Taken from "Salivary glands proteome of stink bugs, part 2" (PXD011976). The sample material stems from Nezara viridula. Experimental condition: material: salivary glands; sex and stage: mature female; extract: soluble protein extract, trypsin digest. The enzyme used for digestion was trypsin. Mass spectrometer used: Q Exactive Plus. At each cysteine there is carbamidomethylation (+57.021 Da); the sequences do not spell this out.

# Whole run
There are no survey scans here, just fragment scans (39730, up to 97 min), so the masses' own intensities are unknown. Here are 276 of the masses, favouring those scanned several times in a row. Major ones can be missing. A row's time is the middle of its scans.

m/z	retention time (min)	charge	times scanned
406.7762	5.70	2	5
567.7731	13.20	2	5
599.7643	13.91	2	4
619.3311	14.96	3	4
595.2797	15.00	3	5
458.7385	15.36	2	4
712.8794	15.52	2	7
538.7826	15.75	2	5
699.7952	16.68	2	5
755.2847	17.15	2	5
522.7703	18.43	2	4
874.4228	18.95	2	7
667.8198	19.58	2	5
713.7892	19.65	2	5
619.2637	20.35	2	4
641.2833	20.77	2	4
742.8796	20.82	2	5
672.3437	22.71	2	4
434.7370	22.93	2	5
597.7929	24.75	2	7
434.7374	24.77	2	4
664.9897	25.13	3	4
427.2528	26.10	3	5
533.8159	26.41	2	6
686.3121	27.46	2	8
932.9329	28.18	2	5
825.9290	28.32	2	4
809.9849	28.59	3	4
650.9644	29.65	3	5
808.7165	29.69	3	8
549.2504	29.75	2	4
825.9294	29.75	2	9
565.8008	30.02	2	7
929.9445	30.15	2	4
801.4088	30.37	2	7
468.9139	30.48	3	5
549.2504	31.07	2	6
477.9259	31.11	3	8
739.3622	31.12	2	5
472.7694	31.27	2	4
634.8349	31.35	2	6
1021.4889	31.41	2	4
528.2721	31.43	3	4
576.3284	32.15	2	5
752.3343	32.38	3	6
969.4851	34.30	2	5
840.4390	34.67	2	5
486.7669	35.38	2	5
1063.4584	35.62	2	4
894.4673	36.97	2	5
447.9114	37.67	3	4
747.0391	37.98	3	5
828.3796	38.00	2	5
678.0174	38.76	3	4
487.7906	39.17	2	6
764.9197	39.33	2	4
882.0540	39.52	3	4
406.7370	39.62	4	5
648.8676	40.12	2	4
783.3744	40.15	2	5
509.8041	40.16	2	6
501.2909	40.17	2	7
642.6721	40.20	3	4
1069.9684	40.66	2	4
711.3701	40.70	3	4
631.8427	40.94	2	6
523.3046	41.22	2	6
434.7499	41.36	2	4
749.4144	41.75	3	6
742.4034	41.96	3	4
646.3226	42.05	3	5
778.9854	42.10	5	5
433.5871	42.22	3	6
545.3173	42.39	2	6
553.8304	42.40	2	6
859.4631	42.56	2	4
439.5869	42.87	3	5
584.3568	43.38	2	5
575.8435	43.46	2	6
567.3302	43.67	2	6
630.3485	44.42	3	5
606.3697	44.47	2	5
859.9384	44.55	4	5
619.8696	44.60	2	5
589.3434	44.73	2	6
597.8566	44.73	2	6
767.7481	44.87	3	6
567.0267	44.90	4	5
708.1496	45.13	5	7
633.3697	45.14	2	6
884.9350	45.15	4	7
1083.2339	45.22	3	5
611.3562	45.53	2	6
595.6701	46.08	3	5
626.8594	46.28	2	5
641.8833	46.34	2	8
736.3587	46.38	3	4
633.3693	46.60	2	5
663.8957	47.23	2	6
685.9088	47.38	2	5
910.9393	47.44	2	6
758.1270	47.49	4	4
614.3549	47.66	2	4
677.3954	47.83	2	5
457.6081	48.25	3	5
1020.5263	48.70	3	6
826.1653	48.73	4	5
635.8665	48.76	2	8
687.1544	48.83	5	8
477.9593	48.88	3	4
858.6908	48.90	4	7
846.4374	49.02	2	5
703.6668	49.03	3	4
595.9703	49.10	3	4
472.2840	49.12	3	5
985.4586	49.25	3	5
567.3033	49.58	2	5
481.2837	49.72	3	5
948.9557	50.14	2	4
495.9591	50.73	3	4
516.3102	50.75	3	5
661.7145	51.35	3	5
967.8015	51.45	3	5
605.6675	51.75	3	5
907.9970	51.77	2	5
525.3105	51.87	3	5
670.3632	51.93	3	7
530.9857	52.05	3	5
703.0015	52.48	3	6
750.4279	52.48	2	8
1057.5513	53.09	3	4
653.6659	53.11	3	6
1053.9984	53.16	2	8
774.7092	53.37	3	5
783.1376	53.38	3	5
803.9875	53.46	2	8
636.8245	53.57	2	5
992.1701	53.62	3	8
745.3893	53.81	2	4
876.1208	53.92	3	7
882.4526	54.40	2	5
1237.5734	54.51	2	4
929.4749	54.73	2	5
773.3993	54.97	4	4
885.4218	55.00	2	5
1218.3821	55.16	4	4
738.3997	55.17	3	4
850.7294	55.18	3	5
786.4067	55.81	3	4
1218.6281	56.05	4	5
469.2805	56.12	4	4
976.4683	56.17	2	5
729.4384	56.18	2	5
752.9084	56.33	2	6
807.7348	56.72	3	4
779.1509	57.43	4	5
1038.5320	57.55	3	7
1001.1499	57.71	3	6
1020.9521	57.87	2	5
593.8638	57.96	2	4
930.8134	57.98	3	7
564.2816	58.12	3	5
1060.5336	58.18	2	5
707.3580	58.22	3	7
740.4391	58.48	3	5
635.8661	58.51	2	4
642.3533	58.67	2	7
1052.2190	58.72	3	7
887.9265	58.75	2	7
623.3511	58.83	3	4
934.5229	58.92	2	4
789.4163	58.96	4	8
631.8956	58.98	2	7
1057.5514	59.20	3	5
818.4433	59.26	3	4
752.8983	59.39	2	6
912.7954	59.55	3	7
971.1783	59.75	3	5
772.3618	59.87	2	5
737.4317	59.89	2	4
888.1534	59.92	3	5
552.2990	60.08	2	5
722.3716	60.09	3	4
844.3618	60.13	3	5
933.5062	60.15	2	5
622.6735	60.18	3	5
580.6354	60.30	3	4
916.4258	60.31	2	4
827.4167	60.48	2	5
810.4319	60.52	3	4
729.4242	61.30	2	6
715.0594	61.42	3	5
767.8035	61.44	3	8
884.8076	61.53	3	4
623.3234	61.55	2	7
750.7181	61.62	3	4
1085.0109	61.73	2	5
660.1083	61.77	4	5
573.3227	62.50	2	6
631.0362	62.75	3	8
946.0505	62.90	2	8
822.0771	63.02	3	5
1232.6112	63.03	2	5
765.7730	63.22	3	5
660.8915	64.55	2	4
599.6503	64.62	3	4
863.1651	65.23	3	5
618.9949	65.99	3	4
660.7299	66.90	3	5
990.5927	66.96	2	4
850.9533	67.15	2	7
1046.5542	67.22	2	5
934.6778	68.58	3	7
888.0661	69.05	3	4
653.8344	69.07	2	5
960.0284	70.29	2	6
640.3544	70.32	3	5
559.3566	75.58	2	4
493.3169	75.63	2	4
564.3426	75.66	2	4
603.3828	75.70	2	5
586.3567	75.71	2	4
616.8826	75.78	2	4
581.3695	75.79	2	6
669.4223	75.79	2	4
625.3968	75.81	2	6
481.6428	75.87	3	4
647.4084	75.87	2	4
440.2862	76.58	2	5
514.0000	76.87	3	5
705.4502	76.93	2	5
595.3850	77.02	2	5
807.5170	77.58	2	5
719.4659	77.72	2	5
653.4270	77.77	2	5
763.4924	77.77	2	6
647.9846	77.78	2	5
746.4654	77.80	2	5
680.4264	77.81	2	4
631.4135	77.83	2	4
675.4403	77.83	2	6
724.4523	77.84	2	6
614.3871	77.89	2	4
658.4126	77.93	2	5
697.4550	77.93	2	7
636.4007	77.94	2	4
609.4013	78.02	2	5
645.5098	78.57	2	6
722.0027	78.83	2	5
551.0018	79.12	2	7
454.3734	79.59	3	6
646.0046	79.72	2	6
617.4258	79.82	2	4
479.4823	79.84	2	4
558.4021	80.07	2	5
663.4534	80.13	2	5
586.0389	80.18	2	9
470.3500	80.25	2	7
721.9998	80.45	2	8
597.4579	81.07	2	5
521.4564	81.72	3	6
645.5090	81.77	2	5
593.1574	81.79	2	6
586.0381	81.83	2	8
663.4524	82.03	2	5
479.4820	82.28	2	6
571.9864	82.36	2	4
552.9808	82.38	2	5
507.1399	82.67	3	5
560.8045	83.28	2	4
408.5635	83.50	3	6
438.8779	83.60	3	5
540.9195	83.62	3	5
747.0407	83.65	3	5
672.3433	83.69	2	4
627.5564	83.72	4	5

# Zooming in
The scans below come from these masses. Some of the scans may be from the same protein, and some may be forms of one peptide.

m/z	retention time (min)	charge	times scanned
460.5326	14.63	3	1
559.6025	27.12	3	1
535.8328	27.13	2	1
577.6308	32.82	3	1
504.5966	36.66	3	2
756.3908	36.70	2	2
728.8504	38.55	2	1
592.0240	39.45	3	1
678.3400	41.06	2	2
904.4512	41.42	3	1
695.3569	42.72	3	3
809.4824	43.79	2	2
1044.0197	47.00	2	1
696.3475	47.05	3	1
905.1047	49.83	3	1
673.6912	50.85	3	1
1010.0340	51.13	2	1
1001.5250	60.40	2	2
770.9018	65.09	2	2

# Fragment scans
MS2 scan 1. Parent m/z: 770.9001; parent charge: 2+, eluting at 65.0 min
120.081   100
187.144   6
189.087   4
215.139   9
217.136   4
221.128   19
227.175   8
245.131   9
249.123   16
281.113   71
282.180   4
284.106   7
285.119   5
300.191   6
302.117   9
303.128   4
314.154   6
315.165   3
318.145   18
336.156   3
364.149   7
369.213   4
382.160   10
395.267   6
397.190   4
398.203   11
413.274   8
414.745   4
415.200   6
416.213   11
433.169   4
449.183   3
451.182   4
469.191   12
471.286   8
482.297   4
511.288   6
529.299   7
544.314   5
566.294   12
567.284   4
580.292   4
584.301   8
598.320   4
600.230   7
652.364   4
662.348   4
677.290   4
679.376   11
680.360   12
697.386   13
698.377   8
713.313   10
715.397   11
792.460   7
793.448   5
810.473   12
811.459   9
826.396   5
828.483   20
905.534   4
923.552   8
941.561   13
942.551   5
Explained peaks:
- y2 +FD, 281.113
- y3 +T, 382.160
- y4 +S, 469.191
- y5 +M, 600.230
- y6 +L, 713.313
- y7 +I, 826.396
- b2 +LT, 215.139
- b4 +NS, 416.213
- b5 +L, 529.299
- b7 +SV, 715.397
- b8 +I, 828.483
- b9 +L, 941.561
- y3-18, 364.149
- y4-18, 451.182
- b4-18, 398.203
- b5-18, 511.288
- b6-18, 598.320
- b7-18, 697.386
- b7-17, 698.377
- b8-18, 810.473
- b8-17, 811.459
- b9-18, 923.552
- a2, 187.144
- internal-ST, 189.087
- internal-LM-28, 217.136
- internal-TF-28, 221.128
- internal-IL, 227.175
- internal-LM, 245.131
- internal-TF, 249.123
- internal-LSV-18, 282.180
- internal-TNS-18, 285.119
- internal-LSV, 300.191
- internal-TNS, 303.128
- internal-NSL, 315.165
- internal-STF-18, 318.145
- internal-STF, 336.156
- internal-LSVI, 413.274
- F immonium, 120.081
Possible identities:
  LTNSLSVILMSTFD [near certain, 99%]

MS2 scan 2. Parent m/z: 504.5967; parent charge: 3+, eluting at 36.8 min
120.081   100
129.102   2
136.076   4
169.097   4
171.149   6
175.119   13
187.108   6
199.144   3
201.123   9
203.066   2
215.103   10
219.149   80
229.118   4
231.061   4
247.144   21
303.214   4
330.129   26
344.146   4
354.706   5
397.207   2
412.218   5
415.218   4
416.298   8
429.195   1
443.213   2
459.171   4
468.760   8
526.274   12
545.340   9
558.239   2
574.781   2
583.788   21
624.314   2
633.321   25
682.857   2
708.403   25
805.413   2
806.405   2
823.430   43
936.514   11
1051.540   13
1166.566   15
Explained peaks:
- y1 +R, 175.119
- y2 +K, 303.214
- y3 +L, 416.298
- y4 +E, 545.340
- y5 +Y, 708.403
- y5^2+, 354.706
- y6 +D, 823.430
- y6^2+, 412.218
- y7 +I, 936.514
- y7^2+, 468.760
- y8 +D, 1051.540
- y8^2+, 526.274
- y9 +D, 1166.566
- y9^2+, 583.788
- y10^2+ +V, 633.321
- y11^2+ +V, 682.857
- b2 +FV, 247.144
- y6-18, 805.413
- y6-17, 806.405
- y9-18^2+, 574.781
- y10-18^2+, 624.314
- a2, 219.149
- internal-VV-28, 171.149
- internal-VD-28, 187.108
- internal-VV, 199.144
- internal-DI-28, 201.123
- internal-DD-28, 203.066
- internal-VD, 215.103
- internal-DI, 229.118
- internal-DD, 231.061
- internal-VDD, 330.129
- internal-DDI, 344.146
- internal-VVDD, 429.195
- internal-VDDI, 443.213
- internal-DDID, 459.171
- F immonium, 120.081
- Y immonium, 136.076
Possible identities:
  FVVDDIDYELKR [near certain, 99%]

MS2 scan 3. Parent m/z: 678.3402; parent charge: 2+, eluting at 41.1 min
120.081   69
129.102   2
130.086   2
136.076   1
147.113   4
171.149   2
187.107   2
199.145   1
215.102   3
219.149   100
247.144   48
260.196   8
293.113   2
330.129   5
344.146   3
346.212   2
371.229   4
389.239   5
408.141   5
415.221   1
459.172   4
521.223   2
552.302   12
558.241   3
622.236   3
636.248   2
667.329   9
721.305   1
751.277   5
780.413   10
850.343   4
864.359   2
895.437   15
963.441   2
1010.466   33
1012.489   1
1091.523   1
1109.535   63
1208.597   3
Against scan 2, the neutral mass is about 156.10 Da lighter. The peaks in common include that scan's b2. Moved by the same mass: scan 2's y2 to 147.113 (y1 here), y3 to 260.196 (y2 here), y4 to 389.239 (y3 here), y5 to 552.302 (y4 here), y6 to 667.329 (y5 here).
Explained peaks:
- y1 +K, 147.113
- y2 +L, 260.196
- y3 +E, 389.239
- y4 +Y, 552.302
- y5 +D, 667.329
- y6 +I, 780.413
- y7 +D, 895.437
- y8 +D, 1010.466
- y9 +V, 1109.535
- y10 +V, 1208.597
- b2 +FV, 247.144
- b3 +V, 346.212
- y1-18, 129.102
- y1-17, 130.086
- y3-18, 371.229
- y9-18, 1091.523
- a2, 219.149
- internal-VV-28, 171.149
- internal-VD-28, 187.107
- internal-VV, 199.145
- internal-VD, 215.102
- internal-YE, 293.113
- internal-VDD, 330.129
- internal-DDI, 344.146
- internal-DYE, 408.141
- internal-DDID, 459.172
- internal-IDYE, 521.223
- F immonium, 120.081
- Y immonium, 136.076
Possible identities:
  FVVDDIDYELK [near certain, 99%]

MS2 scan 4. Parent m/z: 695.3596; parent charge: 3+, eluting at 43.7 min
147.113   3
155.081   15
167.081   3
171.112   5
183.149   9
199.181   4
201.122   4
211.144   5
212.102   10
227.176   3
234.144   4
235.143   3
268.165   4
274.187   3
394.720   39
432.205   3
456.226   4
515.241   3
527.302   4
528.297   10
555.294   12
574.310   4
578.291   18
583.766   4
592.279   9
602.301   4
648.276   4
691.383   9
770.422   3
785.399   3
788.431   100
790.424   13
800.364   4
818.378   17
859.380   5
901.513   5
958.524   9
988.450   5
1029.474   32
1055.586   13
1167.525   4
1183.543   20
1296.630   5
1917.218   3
Explained peaks:
- y1 +K, 147.113
- y2 +S, 234.144
- y5 +MNV, 578.291
- y6 +L, 691.383
- y7 +P, 788.431
- y7^2+, 394.720
- y8 +L, 901.513
- y9 +G, 958.524
- y10 +P, 1055.586
- y10^2+, 528.297
- b2 +AV, 171.112
- b5 +FFH, 602.301
- b7 +SE, 818.378
- b9 +PN, 1029.474
- b9^2+, 515.241
- b11 +PG, 1183.543
- b11^2+, 592.279
- b12 +L, 1296.630
- y7-18, 770.422
- b7-18, 800.364
- b11-17^2+, 583.766
- a5, 574.310
- internal-PG, 155.081
- internal-LP-28, 183.149
- internal-LP, 211.144
- internal-PN, 212.102
- internal-PGL, 268.165
- internal-PLMN, 456.226
- internal-PLMNV, 555.294
Possible identities:
  AVFFHSEPNPGLPLMNVSK [near certain, 99%]

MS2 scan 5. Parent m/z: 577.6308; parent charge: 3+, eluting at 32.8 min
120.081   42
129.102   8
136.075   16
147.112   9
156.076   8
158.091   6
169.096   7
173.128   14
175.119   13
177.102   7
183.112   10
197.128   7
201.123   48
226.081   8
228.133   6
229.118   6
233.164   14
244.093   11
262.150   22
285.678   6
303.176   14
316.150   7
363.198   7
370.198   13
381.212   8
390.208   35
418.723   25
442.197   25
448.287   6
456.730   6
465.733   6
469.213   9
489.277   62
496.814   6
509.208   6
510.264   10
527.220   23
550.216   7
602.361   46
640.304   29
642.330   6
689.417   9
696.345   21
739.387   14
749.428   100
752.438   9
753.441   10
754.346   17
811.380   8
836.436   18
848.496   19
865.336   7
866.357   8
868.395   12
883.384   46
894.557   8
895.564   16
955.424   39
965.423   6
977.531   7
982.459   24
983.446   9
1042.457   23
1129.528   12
Explained peaks:
- y1 +R, 175.119
- y3 +GA, 303.176
- y4 +S, 390.208
- y5 +V, 489.277
- y6 +I, 602.361
- y7 +F, 749.428
- y8 +V, 848.496
- y9 +E, 977.531
- b5, 527.220
- b6 +L, 640.304
- b7 +N, 754.346
- b8 +E, 883.384
- b8^2+, 442.197
- b9 +V, 982.459
- b10 +F, 1129.528
- y1-17, 158.091
- b5-18, 509.208
- b8-17, 866.357
- b9-17, 965.423
- internal-EV-28, 201.123
- internal-NE-18, 226.081
- internal-NL, 228.133
- internal-EV, 229.118
- internal-NE, 244.093
- F immonium, 120.081
Possible identities:
  HSTSNLNEVFIVSGAR [near certain, 99%]

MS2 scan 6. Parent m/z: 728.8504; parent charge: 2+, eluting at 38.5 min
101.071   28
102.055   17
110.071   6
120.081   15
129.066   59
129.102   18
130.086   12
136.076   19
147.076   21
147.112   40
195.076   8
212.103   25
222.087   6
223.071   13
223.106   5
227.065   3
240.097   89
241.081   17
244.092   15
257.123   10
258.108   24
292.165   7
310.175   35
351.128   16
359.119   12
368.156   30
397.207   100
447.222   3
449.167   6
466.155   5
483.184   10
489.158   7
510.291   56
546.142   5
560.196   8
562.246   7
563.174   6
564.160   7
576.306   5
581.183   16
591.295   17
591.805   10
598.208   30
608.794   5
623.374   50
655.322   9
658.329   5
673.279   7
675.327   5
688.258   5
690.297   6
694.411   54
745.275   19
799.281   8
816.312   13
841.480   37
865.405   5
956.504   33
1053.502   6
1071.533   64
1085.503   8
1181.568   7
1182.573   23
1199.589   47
Explained peaks:
- y1 +K, 147.112
- y2 +Y, 310.175
- y3 +S, 397.207
- y4 +L, 510.291
- y5 +L, 623.374
- y6 +A, 694.411
- y7 +F, 841.480
- y8 +D, 956.504
- y9 +D, 1071.533
- y10 +Q, 1199.589
- b2 +EQ, 258.108
- y1-18, 129.102
- y1-17, 130.086
- y2-18, 292.165
- y10-17, 1182.573
- y10-18^2+, 591.295
- y11-18^2+, 655.322
- b2-18, 240.097
- b2-17, 241.081
- b3-18, 368.156
- b4-18, 483.184
- b5-18, 598.208
- b6-18, 745.275
- b7-18, 816.312
- a1, 102.055
- internal-QD, 244.092
- internal-QQ, 257.123
- internal-QDD, 359.119
- internal-DFAL, 447.222
- internal-DDFA, 449.167
- Q immonium, 101.071
- F immonium, 120.081
- Y immonium, 136.076
Possible identities:
  EQQDDFALLSYK [near certain, 99%]

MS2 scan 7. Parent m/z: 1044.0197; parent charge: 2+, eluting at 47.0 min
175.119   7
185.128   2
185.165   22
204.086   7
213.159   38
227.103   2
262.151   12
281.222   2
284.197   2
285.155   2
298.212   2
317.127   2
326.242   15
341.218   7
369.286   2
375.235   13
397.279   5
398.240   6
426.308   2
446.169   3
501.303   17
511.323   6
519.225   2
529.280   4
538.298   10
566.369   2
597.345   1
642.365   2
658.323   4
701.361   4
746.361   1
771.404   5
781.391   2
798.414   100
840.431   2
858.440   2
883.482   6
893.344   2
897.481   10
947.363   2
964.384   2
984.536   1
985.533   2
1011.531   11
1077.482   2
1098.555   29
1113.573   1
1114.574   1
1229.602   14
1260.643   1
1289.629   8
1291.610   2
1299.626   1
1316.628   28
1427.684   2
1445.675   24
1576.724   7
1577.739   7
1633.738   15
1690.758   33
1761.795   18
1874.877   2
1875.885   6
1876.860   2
Explained peaks:
- y1 +R, 175.119
- y2 +S, 262.151
- y3 +L, 375.235
- y4 +Y, 538.298
- y5 +Y, 701.361
- y6 +P, 798.414
- y7 +V, 897.481
- y8 +N, 1011.531
- y9 +S, 1098.555
- y10 +M, 1229.602
- y11 +S, 1316.628
- y12 +E, 1445.675
- y13 +M, 1576.724
- y14 +G, 1633.738
- y15 +G, 1690.758
- y16 +A, 1761.795
- y17 +I, 1874.877
- b2 +VI, 213.159
- b3 +I, 326.242
- b4 +A, 397.279
- b6 +GG, 511.323
- b7 +M, 642.365
- b8 +E, 771.404
- b9 +S, 858.440
- b13, 1289.629
- y6-17, 781.391
- b9-18, 840.431
- a2, 185.165
- a4, 369.286
- internal-IA, 185.128
- internal-IIA, 298.212
- internal-AGGM, 317.127
- y13 isotope, 1577.739
Possible identities:
  VIIAGGMESMSNVPYYLSR [near certain, 99%]

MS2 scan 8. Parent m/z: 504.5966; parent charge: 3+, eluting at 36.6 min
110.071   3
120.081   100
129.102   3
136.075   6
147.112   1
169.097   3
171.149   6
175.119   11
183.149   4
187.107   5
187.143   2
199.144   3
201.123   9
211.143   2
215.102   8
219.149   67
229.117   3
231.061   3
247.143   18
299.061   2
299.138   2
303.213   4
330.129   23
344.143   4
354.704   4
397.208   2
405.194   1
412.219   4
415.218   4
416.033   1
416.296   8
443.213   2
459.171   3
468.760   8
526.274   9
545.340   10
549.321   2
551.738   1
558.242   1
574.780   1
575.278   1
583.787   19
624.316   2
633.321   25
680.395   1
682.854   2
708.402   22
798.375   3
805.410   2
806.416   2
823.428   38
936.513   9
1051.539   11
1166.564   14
Same precursor as scan 2 and at about the same time. Shared peaks include that scan's y7, y7^2+, y8, y8^2+, y9, y9^2+, y10^2+ and y11^2+.
Explained peaks:
- y1 +R, 175.119
- y2 +K, 303.213
- y3 +L, 416.296
- y4 +E, 545.340
- y5 +Y, 708.402
- y5^2+, 354.704
- y6 +D, 823.428
- y6^2+, 412.219
- y7 +I, 936.513
- y7^2+, 468.760
- y8 +D, 1051.539
- y8^2+, 526.274
- y9 +D, 1166.564
- y9^2+, 583.787
- y10^2+ +V, 633.321
- y11^2+ +V, 682.854
- b2 +FV, 247.143
- y9-18^2+, 574.780
- y9-17^2+, 575.278
- y10-18^2+, 624.316
- a2, 219.149
- internal-VV-28, 171.149
- internal-VD-28, 187.107
- internal-VV, 199.144
- internal-DI-28, 201.123
- internal-VD, 215.102
- internal-DI, 229.117
- internal-DD, 231.061
- internal-VDD, 330.129
- internal-DDI, 344.143
- internal-VDDI, 443.213
- internal-DDID, 459.171
- F immonium, 120.081
- Y immonium, 136.075
Possible identities:
  FVVDDIDYELKR [near certain, 99%]

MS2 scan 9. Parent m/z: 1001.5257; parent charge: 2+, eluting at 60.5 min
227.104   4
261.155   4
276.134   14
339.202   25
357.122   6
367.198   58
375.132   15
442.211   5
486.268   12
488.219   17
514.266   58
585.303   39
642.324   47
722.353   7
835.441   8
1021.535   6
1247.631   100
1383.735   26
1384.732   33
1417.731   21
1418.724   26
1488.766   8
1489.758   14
Explained peaks:
- y2 +NK, 261.155
- y6, 722.353
- y7 +I, 835.441
- y9 +SV, 1021.535
- y11 +PE, 1247.631
- y13 +GL, 1417.731
- y14 +A, 1488.766
- b4, 367.198
- b5 +F, 514.266
- b6 +A, 585.303
- b7 +G, 642.324
- a4, 339.202
- a5, 486.268
- internal-PE, 227.104
- internal-FAG, 276.134
- y13 isotope, 1418.724
- y14 isotope, 1489.758
Possible identities:
  (-17.03)-QAALFAGLPESVICTTVNK [very likely, 90%]

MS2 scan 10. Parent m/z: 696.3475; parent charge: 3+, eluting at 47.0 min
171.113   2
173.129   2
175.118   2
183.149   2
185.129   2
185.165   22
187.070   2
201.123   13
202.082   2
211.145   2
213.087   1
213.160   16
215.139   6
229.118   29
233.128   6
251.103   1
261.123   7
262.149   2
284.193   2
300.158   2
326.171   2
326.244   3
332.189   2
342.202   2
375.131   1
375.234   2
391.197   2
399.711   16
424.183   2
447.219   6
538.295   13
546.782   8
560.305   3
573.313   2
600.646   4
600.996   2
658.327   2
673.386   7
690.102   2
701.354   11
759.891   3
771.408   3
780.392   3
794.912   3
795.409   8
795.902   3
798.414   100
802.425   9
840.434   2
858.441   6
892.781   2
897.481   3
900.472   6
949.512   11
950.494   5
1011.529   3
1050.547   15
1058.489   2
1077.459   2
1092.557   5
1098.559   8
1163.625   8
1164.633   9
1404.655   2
Same neutral mass as scan 7, in a different charge state and at about the same time. The peaks in common include scan 7's y2, y3, y4, y5, y6, y7, y8 and y9.
Explained peaks:
- y1 +R, 175.118
- y2 +S, 262.149
- y3 +L, 375.234
- y4 +Y, 538.295
- y5 +Y, 701.354
- y6 +P, 798.414
- y6^2+, 399.711
- y7 +V, 897.481
- y8 +N, 1011.529
- y9 +S, 1098.559
- b2 +VI, 213.160
- b3 +I, 326.244
- b8, 771.408
- b9 +S, 858.441
- y6-18, 780.392
- y6-17^2+, 391.197
- b9-18, 840.434
- b11-18, 1058.489
- a2, 185.165
- internal-LS-28, 173.129
- internal-IA, 185.129
- internal-LS, 201.123
- internal-SN, 202.082
- internal-PY-28, 233.128
- internal-PY, 261.123
- internal-GGME, 375.131
- internal-PYY, 424.183
Possible identities:
  VIIAGGMESMSNVPYYLSR [near certain, 99%]

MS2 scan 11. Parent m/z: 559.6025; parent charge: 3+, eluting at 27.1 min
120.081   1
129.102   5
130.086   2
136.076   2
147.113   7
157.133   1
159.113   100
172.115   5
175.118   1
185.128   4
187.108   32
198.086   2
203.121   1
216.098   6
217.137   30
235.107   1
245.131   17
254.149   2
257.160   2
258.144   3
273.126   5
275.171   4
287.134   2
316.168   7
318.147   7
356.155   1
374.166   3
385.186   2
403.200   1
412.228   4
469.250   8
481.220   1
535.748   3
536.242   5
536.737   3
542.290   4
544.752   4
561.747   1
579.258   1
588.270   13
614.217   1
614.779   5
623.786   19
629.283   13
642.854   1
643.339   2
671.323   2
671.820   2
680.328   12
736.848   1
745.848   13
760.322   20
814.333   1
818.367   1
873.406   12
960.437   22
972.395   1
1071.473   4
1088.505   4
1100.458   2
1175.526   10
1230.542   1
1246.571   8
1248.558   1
Explained peaks:
- y1 +K, 147.113
- y2 +Q, 275.171
- y3 +H, 412.228
- y4 +G, 469.250
- y5 +C, 629.283
- y6 +M, 760.322
- y7 +L, 873.406
- y8 +S, 960.437
- y9 +Q, 1088.505
- y9^2+, 544.752
- y10 +S, 1175.526
- y10^2+, 588.270
- y11 +A, 1246.571
- y11^2+, 623.786
- y12^2+ +L, 680.328
- y13^2+ +M, 745.848
- b2 +SV, 187.108
- b3 +M, 318.147
- y1-18, 129.102
- y1-17, 130.086
- y2-18, 257.160
- y2-17, 258.144
- y9-17, 1071.473
- y9-18^2+, 535.748
- y9-17^2+, 536.242
- y10-18^2+, 579.258
- y11-18^2+, 614.779
- y12-18^2+, 671.323
- y12-17^2+, 671.820
- y13-18^2+, 736.848
- a2, 159.113
- internal-LA-28, 157.133
- internal-LA, 185.128
- internal-SQ-18, 198.086
- internal-SQ, 216.098
- internal-ML-28, 217.137
- internal-ML, 245.131
- internal-ASQ, 287.134
- internal-MLA, 316.168
- internal-ASQS, 374.166
- internal-MLAS, 403.200
Possible identities:
  SVMLASQSLMCGHQK [near certain, 99%]

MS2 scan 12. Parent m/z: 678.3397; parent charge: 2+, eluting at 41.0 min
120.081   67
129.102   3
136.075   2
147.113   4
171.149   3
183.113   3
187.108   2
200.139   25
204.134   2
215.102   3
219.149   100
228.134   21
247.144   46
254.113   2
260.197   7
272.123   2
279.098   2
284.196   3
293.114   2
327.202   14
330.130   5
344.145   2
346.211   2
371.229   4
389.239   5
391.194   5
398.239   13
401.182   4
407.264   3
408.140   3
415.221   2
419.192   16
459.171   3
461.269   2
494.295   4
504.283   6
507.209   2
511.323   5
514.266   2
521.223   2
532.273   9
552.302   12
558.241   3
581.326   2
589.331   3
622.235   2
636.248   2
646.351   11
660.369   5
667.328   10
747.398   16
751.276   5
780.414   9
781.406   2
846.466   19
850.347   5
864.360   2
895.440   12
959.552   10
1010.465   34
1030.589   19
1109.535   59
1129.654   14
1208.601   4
Same precursor as scan 3 and at about the same time. The peaks in common include scan 3's y3, y4, y5, y6, y7, y8, y9 and y10.
Explained peaks:
- y1 +K, 147.113
- y2 +L, 260.197
- y3 +E, 389.239
- y4 +Y, 552.302
- y5 +D, 667.328
- y6 +I, 780.414
- y7 +D, 895.440
- y8 +D, 1010.465
- y9 +V, 1109.535
- y10 +V, 1208.601
- b2 +FV, 247.144
- b3 +V, 346.211
- y1-18, 129.102
- y3-18, 371.229
- a2, 219.149
- internal-VD-28, 187.108
- internal-VD, 215.102
- internal-DY, 279.098
- internal-YE, 293.114
- internal-VDD, 330.130
- internal-DDI, 344.145
- internal-DYE, 408.140
- internal-DDID, 459.171
- internal-DIDY, 507.209
- internal-IDYE, 521.223
- F immonium, 120.081
- Y immonium, 136.075
Possible identities:
  FVVDDIDYELK [near certain, 99%]
Another precursor seems to contribute: NIVAIVTGGASGLGK, 2+, precursor 678.90. Ions: y2 204.134, b2 228.134, b3 327.202, b4 398.239, y5 461.269, b5 511.323, y7 589.331, y8 646.351, y9 747.398, y10 846.466, y11 959.552, y12 1030.589, y13 1129.654

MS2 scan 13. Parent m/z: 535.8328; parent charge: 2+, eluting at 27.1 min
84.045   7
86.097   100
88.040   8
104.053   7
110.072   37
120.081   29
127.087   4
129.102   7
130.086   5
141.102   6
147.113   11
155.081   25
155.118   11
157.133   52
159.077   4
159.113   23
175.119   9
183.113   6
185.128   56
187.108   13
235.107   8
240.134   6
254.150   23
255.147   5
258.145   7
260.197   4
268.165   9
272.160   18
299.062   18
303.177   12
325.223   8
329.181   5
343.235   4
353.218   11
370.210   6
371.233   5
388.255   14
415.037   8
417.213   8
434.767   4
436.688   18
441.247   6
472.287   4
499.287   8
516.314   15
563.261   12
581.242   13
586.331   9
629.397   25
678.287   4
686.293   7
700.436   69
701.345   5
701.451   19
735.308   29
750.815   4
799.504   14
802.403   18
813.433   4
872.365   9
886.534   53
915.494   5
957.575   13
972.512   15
Explained peaks:
- y1 +K, 147.113
- y2 +I, 260.197
- y4 +GA, 388.255
- y5 +Q, 516.314
- y6 +I, 629.397
- y7 +A, 700.436
- y8 +V, 799.504
- y9 +S, 886.534
- y10 +A, 957.575
- b2 +LA, 185.128
- b3 +S, 272.160
- b4 +V, 371.233
- y1-18, 129.102
- y1-17, 130.086
- y5-17, 499.287
- y9-18^2+, 434.767
- b3-18, 254.150
- b4-18, 353.218
- a2, 157.133
- a4, 343.235
- internal-AS, 159.077
- internal-SV-28, 159.113
- internal-SV, 187.108
- internal-ASV-18, 240.134
- internal-ASV, 258.145
- internal-ASVA, 329.181
- internal-AIQG, 370.210
- Q-17 immonium, 84.045
- L/I immonium, 86.097
Possible identities:
  LASVAIQGAIK [near certain, 99%]

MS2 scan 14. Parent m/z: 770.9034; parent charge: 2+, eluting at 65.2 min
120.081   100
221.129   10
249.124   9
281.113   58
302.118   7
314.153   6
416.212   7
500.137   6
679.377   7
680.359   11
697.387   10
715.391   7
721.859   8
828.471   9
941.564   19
Same precursor as scan 1 and at about the same time. Recurring here: scan 1's b4, b7, b8, b9 and y2.
Explained peaks:
- y2 +FD, 281.113
- b4, 416.212
- b7 +LSV, 715.391
- b8 +I, 828.471
- b9 +L, 941.564
- b7-18, 697.387
- internal-TF-28, 221.129
- internal-TF, 249.124
- F immonium, 120.081
Possible identities:
  LTNSLSVILMSTFD [very likely, 90%]

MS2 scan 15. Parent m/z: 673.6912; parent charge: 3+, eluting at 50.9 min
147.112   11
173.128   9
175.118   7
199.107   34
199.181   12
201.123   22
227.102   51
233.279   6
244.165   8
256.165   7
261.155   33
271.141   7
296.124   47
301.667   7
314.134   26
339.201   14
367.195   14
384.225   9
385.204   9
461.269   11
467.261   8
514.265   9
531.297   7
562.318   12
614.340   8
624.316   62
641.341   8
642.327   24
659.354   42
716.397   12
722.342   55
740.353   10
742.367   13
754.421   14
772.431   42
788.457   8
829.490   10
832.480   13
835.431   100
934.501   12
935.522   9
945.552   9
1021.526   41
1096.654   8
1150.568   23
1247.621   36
Relative to scan 9, the neutral mass is about 17.01 Da heavier. Shared peaks include scan 9's y2, y6, y7, y9 and y11. Moved by the same mass: that scan's b7 to 659.354.
Explained peaks:
- y1 +K, 147.112
- y2 +N, 261.155
- y4 +TV, 461.269
- y5 +T, 562.318
- y6 +C, 722.342
- y7 +I, 835.431
- y8 +V, 934.501
- y9 +S, 1021.526
- y10 +E, 1150.568
- y11 +P, 1247.621
- y11^2+, 624.316
- b3 +QAA, 271.141
- b4 +L, 384.225
- b5 +F, 531.297
- b7 +AG, 659.354
- b8 +L, 772.431
- b4-17, 367.195
- b5-17, 514.265
- b7-18, 641.341
- b7-17, 642.327
- b8-18, 754.421
- internal-TV-28, 173.128
- internal-PE-28, 199.107
- internal-TV, 201.123
- internal-PE, 227.102
- internal-AAL, 256.165
- internal-PES-18, 296.124
- internal-PES, 314.134
- internal-AGLP, 339.201
Possible identities:
  QAALFAGLPESVICTTVNK [near certain, 99%]

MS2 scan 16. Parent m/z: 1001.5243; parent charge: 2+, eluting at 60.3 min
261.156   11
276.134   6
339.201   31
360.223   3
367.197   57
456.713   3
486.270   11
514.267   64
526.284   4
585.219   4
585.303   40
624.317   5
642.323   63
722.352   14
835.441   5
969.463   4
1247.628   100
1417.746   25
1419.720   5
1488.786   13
The same precursor as scan 9 and at about the same time. Shared peaks include that scan's b6, b7, y2, y6, y7, y11, y13 and y14.
Explained peaks:
- y2 +NK, 261.156
- y3 +V, 360.223
- y6 +CTT, 722.352
- y7 +I, 835.441
- y11, 1247.628
- y11^2+, 624.317
- y13 +GL, 1417.746
- y14 +A, 1488.786
- b4, 367.197
- b5 +F, 514.267
- b6 +A, 585.303
- b7 +G, 642.323
- a4, 339.201
- a5, 486.270
- internal-FAG, 276.134
- internal-PESVI, 526.284
Possible identities:
  (-17.03)-QAALFAGLPESVICTTVNK [near certain, 99%]

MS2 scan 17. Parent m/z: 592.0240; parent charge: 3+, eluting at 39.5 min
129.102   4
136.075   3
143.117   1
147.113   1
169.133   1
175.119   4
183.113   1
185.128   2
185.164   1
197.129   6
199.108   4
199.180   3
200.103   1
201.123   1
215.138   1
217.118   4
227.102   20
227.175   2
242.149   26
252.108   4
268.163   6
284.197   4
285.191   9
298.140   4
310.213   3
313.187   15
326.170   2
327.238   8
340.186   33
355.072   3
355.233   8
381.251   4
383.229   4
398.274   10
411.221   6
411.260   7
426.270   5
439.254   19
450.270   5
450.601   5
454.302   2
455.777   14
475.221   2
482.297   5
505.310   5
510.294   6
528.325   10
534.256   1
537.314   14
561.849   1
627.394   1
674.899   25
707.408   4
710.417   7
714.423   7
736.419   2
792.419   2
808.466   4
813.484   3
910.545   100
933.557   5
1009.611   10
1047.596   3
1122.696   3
Explained peaks:
- y1 +R, 175.119
- y4 +PQK, 528.325
- y5 +V, 627.394
- y6 +S, 714.423
- y7 +V, 813.484
- y8 +P, 910.545
- y8^2+, 455.777
- y9 +V, 1009.611
- y9^2+, 505.310
- y10 +I, 1122.696
- y10^2+, 561.849
- y12^2+ +PE, 674.899
- y13^2+ +A, 710.417
- b3 +AGL, 242.149
- b4 +L, 355.233
- b5 +A, 426.270
- a4, 327.238
- a5, 398.274
- internal-VP-28, 169.133
- internal-LA, 185.128
- internal-VP, 197.129
- internal-PE-28, 199.108
- internal-LL-28, 199.180
- internal-PE, 227.102
- internal-LL, 227.175
- internal-GLL, 284.197
- internal-APE, 298.140
- internal-IVP, 310.213
- internal-PEI, 340.186
- internal-VPVS, 383.229
- internal-LAPE, 411.221
- internal-PEIV, 439.254
Possible identities:
  AGLLAPEIVPVSVPQKR [near certain, 99%]

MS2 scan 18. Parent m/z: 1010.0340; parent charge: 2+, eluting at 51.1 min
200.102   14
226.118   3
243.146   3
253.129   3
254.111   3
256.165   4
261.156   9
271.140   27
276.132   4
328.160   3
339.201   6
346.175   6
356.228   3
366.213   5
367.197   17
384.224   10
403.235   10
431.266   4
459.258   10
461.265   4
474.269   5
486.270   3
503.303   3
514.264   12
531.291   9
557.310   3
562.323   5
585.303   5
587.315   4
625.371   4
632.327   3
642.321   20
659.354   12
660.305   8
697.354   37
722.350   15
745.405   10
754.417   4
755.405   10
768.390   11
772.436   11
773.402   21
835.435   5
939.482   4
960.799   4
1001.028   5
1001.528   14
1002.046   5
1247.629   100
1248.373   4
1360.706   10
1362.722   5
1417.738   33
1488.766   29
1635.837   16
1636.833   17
Same neutral mass as scan 15, at another charge and at about the same time. Recurring here: that scan's b7, b8, y2, y4, y5, y6, y7 and y11.
Explained peaks:
- y2 +NK, 261.156
- y4 +TV, 461.265
- y5 +T, 562.323
- y6 +C, 722.350
- y7 +I, 835.435
- y11, 1247.629
- y12 +L, 1360.706
- y13 +G, 1417.738
- y14 +A, 1488.766
- y15 +F, 1635.837
- b2 +QA, 200.102
- b3 +A, 271.140
- b4 +L, 384.224
- b5 +F, 531.291
- b7 +AG, 659.354
- b8 +L, 772.436
- b3-18, 253.129
- b3-17, 254.111
- b4-18, 366.213
- b4-17, 367.197
- b5-17, 514.264
- b6-17, 585.303
- b7-17, 642.321
- b8-18, 754.417
- b8-17, 755.405
- a3, 243.146
- a4, 356.228
- precursor-18^2+, 1001.028
- precursor-17^2+, 1001.528
- internal-AAL, 256.165
- internal-FAG, 276.132
- internal-AGLP, 339.201
- internal-AALF, 403.235
- y15 isotope, 1636.833
Possible identities:
  QAALFAGLPESVICTTVNK [near certain, 99%]

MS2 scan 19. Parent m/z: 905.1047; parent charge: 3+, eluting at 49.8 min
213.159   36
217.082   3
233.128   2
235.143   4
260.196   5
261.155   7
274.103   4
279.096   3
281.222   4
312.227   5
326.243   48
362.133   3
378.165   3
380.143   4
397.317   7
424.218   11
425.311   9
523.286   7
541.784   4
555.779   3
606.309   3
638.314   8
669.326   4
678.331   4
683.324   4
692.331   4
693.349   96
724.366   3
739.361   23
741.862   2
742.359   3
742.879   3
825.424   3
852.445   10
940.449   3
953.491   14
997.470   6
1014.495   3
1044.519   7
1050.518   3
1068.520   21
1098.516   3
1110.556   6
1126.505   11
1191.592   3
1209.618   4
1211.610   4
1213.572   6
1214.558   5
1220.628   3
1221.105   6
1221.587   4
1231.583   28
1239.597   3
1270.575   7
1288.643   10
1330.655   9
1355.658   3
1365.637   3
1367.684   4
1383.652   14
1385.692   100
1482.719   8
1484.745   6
Explained peaks:
- y2 +NK, 261.155
- y3 +Y, 424.218
- y4 +V, 523.286
- y5 +D, 638.314
- y6 +T, 739.361
- y7 +L, 852.445
- y8 +T, 953.491
- y9 +D, 1068.520
- y10 +Y, 1231.583
- y11 +V, 1330.655
- b3 +GDT, 274.103
- b10, 997.470
- b11 +T, 1098.516
- b13 +DG, 1270.575
- b14 +I, 1383.652
- b14^2+, 692.331
- b15 +V, 1482.719
- b15^2+, 741.862
- y9-18, 1050.518
- y10-17, 1214.558
- b14-18, 1365.637
- b14-18^2+, 683.324
- a14, 1355.658
- internal-YDT-18, 362.133
- internal-VYD, 378.165
- internal-YDT, 380.143
- b15^2+ isotope, 742.359
Possible identities:
  GDTPYGGVHLTDGIVYDTLTDVYNK [near certain, 99%]
Another precursor seems to contribute: IVIVPPFPESVAEGDLK, 2+, precursor 905.50. Ions: b2 213.159, y2 260.196, b3 326.243, b4 425.311, y10 1044.519, y11 1191.592, y12 1288.643, y13 1385.692

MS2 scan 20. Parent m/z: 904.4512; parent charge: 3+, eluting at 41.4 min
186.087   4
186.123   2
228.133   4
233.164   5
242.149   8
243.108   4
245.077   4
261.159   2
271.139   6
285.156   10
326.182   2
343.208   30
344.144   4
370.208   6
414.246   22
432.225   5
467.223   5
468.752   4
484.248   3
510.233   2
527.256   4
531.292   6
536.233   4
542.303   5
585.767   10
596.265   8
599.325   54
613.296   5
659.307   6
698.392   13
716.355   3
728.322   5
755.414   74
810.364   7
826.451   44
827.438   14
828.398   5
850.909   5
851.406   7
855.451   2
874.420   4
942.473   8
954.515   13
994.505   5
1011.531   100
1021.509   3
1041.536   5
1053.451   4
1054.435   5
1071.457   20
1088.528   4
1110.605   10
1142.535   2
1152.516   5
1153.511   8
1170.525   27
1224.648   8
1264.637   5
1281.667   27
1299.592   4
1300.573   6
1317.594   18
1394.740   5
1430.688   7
Explained peaks:
- y3 +PAR, 343.208
- y4 +A, 414.246
- y5 +Q, 542.303
- y6 +G, 599.325
- y7 +V, 698.392
- y8 +G, 755.414
- y9 +A, 826.451
- y10 +Q, 954.515
- y11 +G, 1011.531
- y12 +V, 1110.605
- y13 +N, 1224.648
- y14 +G, 1281.667
- y15 +I, 1394.740
- b3 +AGI, 242.149
- b4 +Q, 370.208
- b5 +N, 484.248
- b6 +E, 613.296
- b7 +D, 728.322
- b10 +VDE, 1071.457
- b11 +V, 1170.525
- b12 +F, 1317.594
- b13 +I, 1430.688
- y3-17, 326.182
- y11-17, 994.505
- y14-17, 1264.637
- b5-17, 467.223
- b6-17, 596.265
- b8-17, 810.364
- b10-18, 1053.451
- b10-17, 1054.435
- b11-18, 1152.516
- b11-17, 1153.511
- b12-18, 1299.592
- b12-17, 1300.573
- a11, 1142.535
- internal-GQ, 186.087
- internal-AGV, 228.133
- internal-FI-28, 233.164
- internal-QN, 243.108
- internal-ED, 245.077
- internal-FI, 261.159
- internal-GNV, 271.139
- internal-IGN, 285.156
- internal-EDV, 344.144
- internal-FIGN, 432.225
Possible identities:
  AGIQNEDVDEVFIGNVGQAGVGQAPAR [near certain, 99%]

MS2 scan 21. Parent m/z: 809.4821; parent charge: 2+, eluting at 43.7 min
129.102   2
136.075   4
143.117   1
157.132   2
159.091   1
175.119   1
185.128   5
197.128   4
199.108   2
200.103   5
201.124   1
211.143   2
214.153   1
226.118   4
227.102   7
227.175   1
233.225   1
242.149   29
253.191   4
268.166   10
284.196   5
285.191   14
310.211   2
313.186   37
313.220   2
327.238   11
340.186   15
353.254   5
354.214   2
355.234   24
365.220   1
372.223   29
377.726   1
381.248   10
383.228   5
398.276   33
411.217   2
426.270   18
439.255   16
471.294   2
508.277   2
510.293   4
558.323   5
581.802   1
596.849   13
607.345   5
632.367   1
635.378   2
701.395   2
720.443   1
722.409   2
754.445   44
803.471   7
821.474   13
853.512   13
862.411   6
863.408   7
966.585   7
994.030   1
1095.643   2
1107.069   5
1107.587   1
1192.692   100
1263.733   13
Relative to scan 17, this peptide measures about 156.10 Da lighter. Recurring here: scan 17's b3, b4 and b5. Moved by the same mass: that scan's y4 to 372.223 (y3 here), y5 to 471.294 (y4 here), y6 to 558.323 (y5 here), y8 to 754.445 (y7 here), y9 to 853.512 (y8 here).
Explained peaks:
- y3 +PQK, 372.223
- y4 +V, 471.294
- y5 +S, 558.323
- y7 +PV, 754.445
- y8 +V, 853.512
- y10 +EI, 1095.643
- y11 +P, 1192.692
- y11^2+, 596.849
- y12 +A, 1263.733
- y12^2+, 632.367
- b3 +AGL, 242.149
- b4 +L, 355.234
- b5 +A, 426.270
- y1-18, 129.102
- y3-18, 354.214
- a3, 214.153
- a4, 327.238
- a5, 398.276
- internal-LA-28, 157.132
- internal-LA, 185.128
- internal-VP, 197.128
- internal-PE-28, 199.108
- internal-PQ, 226.118
- internal-PE, 227.102
- internal-LL, 227.175
- internal-GLL, 284.196
- internal-IVP, 310.211
- internal-PEI, 340.186
- internal-VPVS, 383.228
- internal-PEIV, 439.255
- internal-PEIVPV, 635.378
Possible identities:
  AGLLAPEIVPVSVPQK [near certain, 99%]

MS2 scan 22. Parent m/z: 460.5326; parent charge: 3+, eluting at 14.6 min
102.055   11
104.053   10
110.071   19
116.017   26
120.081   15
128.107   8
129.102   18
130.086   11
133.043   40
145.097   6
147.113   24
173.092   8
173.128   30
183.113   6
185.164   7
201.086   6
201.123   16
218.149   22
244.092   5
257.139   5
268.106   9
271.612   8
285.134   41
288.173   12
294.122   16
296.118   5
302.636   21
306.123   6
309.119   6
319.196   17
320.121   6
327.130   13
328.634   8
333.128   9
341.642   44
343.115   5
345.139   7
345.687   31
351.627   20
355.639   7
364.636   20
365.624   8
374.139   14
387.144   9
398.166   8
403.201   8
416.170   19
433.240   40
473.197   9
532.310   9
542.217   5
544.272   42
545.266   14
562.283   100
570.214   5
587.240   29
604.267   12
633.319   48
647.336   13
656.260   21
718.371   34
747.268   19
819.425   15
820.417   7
Explained peaks:
- y1 +K, 147.113
- y2 +A, 218.149
- y3 +T, 319.196
- y4 +N, 433.240
- y5 +E, 562.283
- y6 +A, 633.319
- b2 +FH, 285.134
- b3 +M, 416.170
- b4 +G, 473.197
- b5 +N, 587.240
- b5^2+, 294.122
- b6 +C, 747.268
- b6^2+, 374.139
- y1-18, 129.102
- y1-17, 130.086
- y2-17, 201.123
- y5-18, 544.272
- b3-18, 398.166
- b5-17, 570.214
- b6-17^2+, 365.624
- a2, 257.139
- internal-TA-28, 145.097
- internal-TA, 173.092
- internal-AE, 201.086
- internal-EN, 244.092
- internal-ENT-18, 327.130
- internal-ENT, 345.139
- E immonium, 102.055
- M immonium, 104.053
- H immonium, 110.071
- F immonium, 120.081
- C(cam) immonium, 133.043
Possible identities:
  FHMGNCAENTAK [near certain, 99%]

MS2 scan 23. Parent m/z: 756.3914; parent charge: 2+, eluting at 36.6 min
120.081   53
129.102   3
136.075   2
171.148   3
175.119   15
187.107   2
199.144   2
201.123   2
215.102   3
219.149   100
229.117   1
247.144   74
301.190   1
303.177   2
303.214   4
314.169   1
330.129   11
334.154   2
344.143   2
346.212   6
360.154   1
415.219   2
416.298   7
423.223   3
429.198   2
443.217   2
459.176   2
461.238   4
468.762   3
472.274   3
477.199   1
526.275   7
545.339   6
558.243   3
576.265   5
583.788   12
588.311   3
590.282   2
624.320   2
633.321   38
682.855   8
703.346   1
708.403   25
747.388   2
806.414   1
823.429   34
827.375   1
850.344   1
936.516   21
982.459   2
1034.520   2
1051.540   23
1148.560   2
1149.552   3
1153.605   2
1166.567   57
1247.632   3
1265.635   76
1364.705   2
Same neutral mass as scan 2, in a different charge state and at about the same time. Recurring here: that scan's y7, y7^2+, y8, y8^2+, y9, y9^2+, y10^2+ and y11^2+.
Explained peaks:
- y1 +R, 175.119
- y2 +K, 303.214
- y3 +L, 416.298
- y4 +E, 545.339
- y5 +Y, 708.403
- y6 +D, 823.429
- y7 +I, 936.516
- y7^2+, 468.762
- y8 +D, 1051.540
- y8^2+, 526.275
- y9 +D, 1166.567
- y9^2+, 583.788
- y10 +V, 1265.635
- y10^2+, 633.321
- y11 +V, 1364.705
- y11^2+, 682.855
- b2 +FV, 247.144
- b3 +V, 346.212
- b4 +D, 461.238
- b5 +D, 576.265
- y8-17, 1034.520
- y9-18, 1148.560
- y10-18, 1247.632
- y10-18^2+, 624.320
- a2, 219.149
- precursor-18^2+, 747.388
- internal-VV-28, 171.148
- internal-VD-28, 187.107
- internal-VV, 199.144
- internal-DI-28, 201.123
- internal-VD, 215.102
- internal-DI, 229.117
- internal-VVD, 314.169
- internal-VDD, 330.129
- internal-DDI, 344.143
- internal-VVDD, 429.198
- F immonium, 120.081
- Y immonium, 136.075
Possible identities:
  FVVDDIDYELKR [near certain, 99%]

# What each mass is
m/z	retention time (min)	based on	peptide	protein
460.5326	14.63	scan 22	FHMGNCAENTAK	acetyl-CoA C-acetyltransferase (A0A9P0MTE5)
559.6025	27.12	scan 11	SVMLASQSLMCGHQK	acetyl-CoA C-acetyltransferase (A0A9P0MTE5)
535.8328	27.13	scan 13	LASVAIQGAIK	acetyl-CoA C-acetyltransferase (A0A9P0MTE5)
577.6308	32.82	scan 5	HSTSNLNEVFIVSGAR	acetyl-CoA C-acetyltransferase (A0A9P0MTE5)
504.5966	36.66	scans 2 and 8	FVVDDIDYELKR	Neuropeptide (A0A9P0HVU8)
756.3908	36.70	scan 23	FVVDDIDYELKR	Neuropeptide (A0A9P0HVU8)
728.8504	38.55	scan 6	EQQDDFALLSYK	acetyl-CoA C-acetyltransferase (A0A9P0MTE5)
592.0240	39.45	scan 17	AGLLAPEIVPVSVPQKR	acetyl-CoA C-acetyltransferase (A0A9P0MTE5)
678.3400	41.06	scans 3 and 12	FVVDDIDYELK	Neuropeptide (A0A9P0HVU8)
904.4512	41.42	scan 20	AGIQNEDVDEVFIGNVGQAGVGQAPAR	acetyl-CoA C-acetyltransferase (A0A9P0MTE5)
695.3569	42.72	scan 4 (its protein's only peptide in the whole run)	AVFFHSEPNPGLPLMNVSK	RRM domain-containing protein (A0A9P0GX59) (rests on one peptide)
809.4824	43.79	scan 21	AGLLAPEIVPVSVPQK	acetyl-CoA C-acetyltransferase (A0A9P0MTE5)
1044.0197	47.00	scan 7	VIIAGGMESMSNVPYYLSR	acetyl-CoA C-acetyltransferase (A0A9P0MTE5)
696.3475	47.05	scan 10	VIIAGGMESMSNVPYYLSR	acetyl-CoA C-acetyltransferase (A0A9P0MTE5)
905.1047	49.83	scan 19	GDTPYGGVHLTDGIVYDTLTDVYNK	acetyl-CoA C-acetyltransferase (A0A9P0MTE5)
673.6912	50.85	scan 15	QAALFAGLPESVICTTVNK	acetyl-CoA C-acetyltransferase (A0A9P0MTE5)
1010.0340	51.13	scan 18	QAALFAGLPESVICTTVNK	acetyl-CoA C-acetyltransferase (A0A9P0MTE5)
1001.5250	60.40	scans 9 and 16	(-17.03)-QAALFAGLPESVICTTVNK	acetyl-CoA C-acetyltransferase (A0A9P0MTE5)
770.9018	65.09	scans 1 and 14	LTNSLSVILMSTFD	Neuropeptide (A0A9P0HVU8)

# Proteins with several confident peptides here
- Scans 1, 2, 3, 8, 12, 14 and 23: 3 peptides of Neuropeptide (NEZAVI_LOCUS15863, A0A9P0HVU8). These scans cover residues 285-310 of its 310 residues.
- Scans 5, 6, 7, 9, 10, 11, 13, 15, 16, 17, 18, 19, 20, 21 and 22: 11 peptides of acetyl-CoA C-acetyltransferase (NEZAVI_LOCUS11436, A0A9P0MTE5). These scans cover residues 18-33, 51-61, 63-108, 116-186, 193-204 and 212-228 of its 412 residues.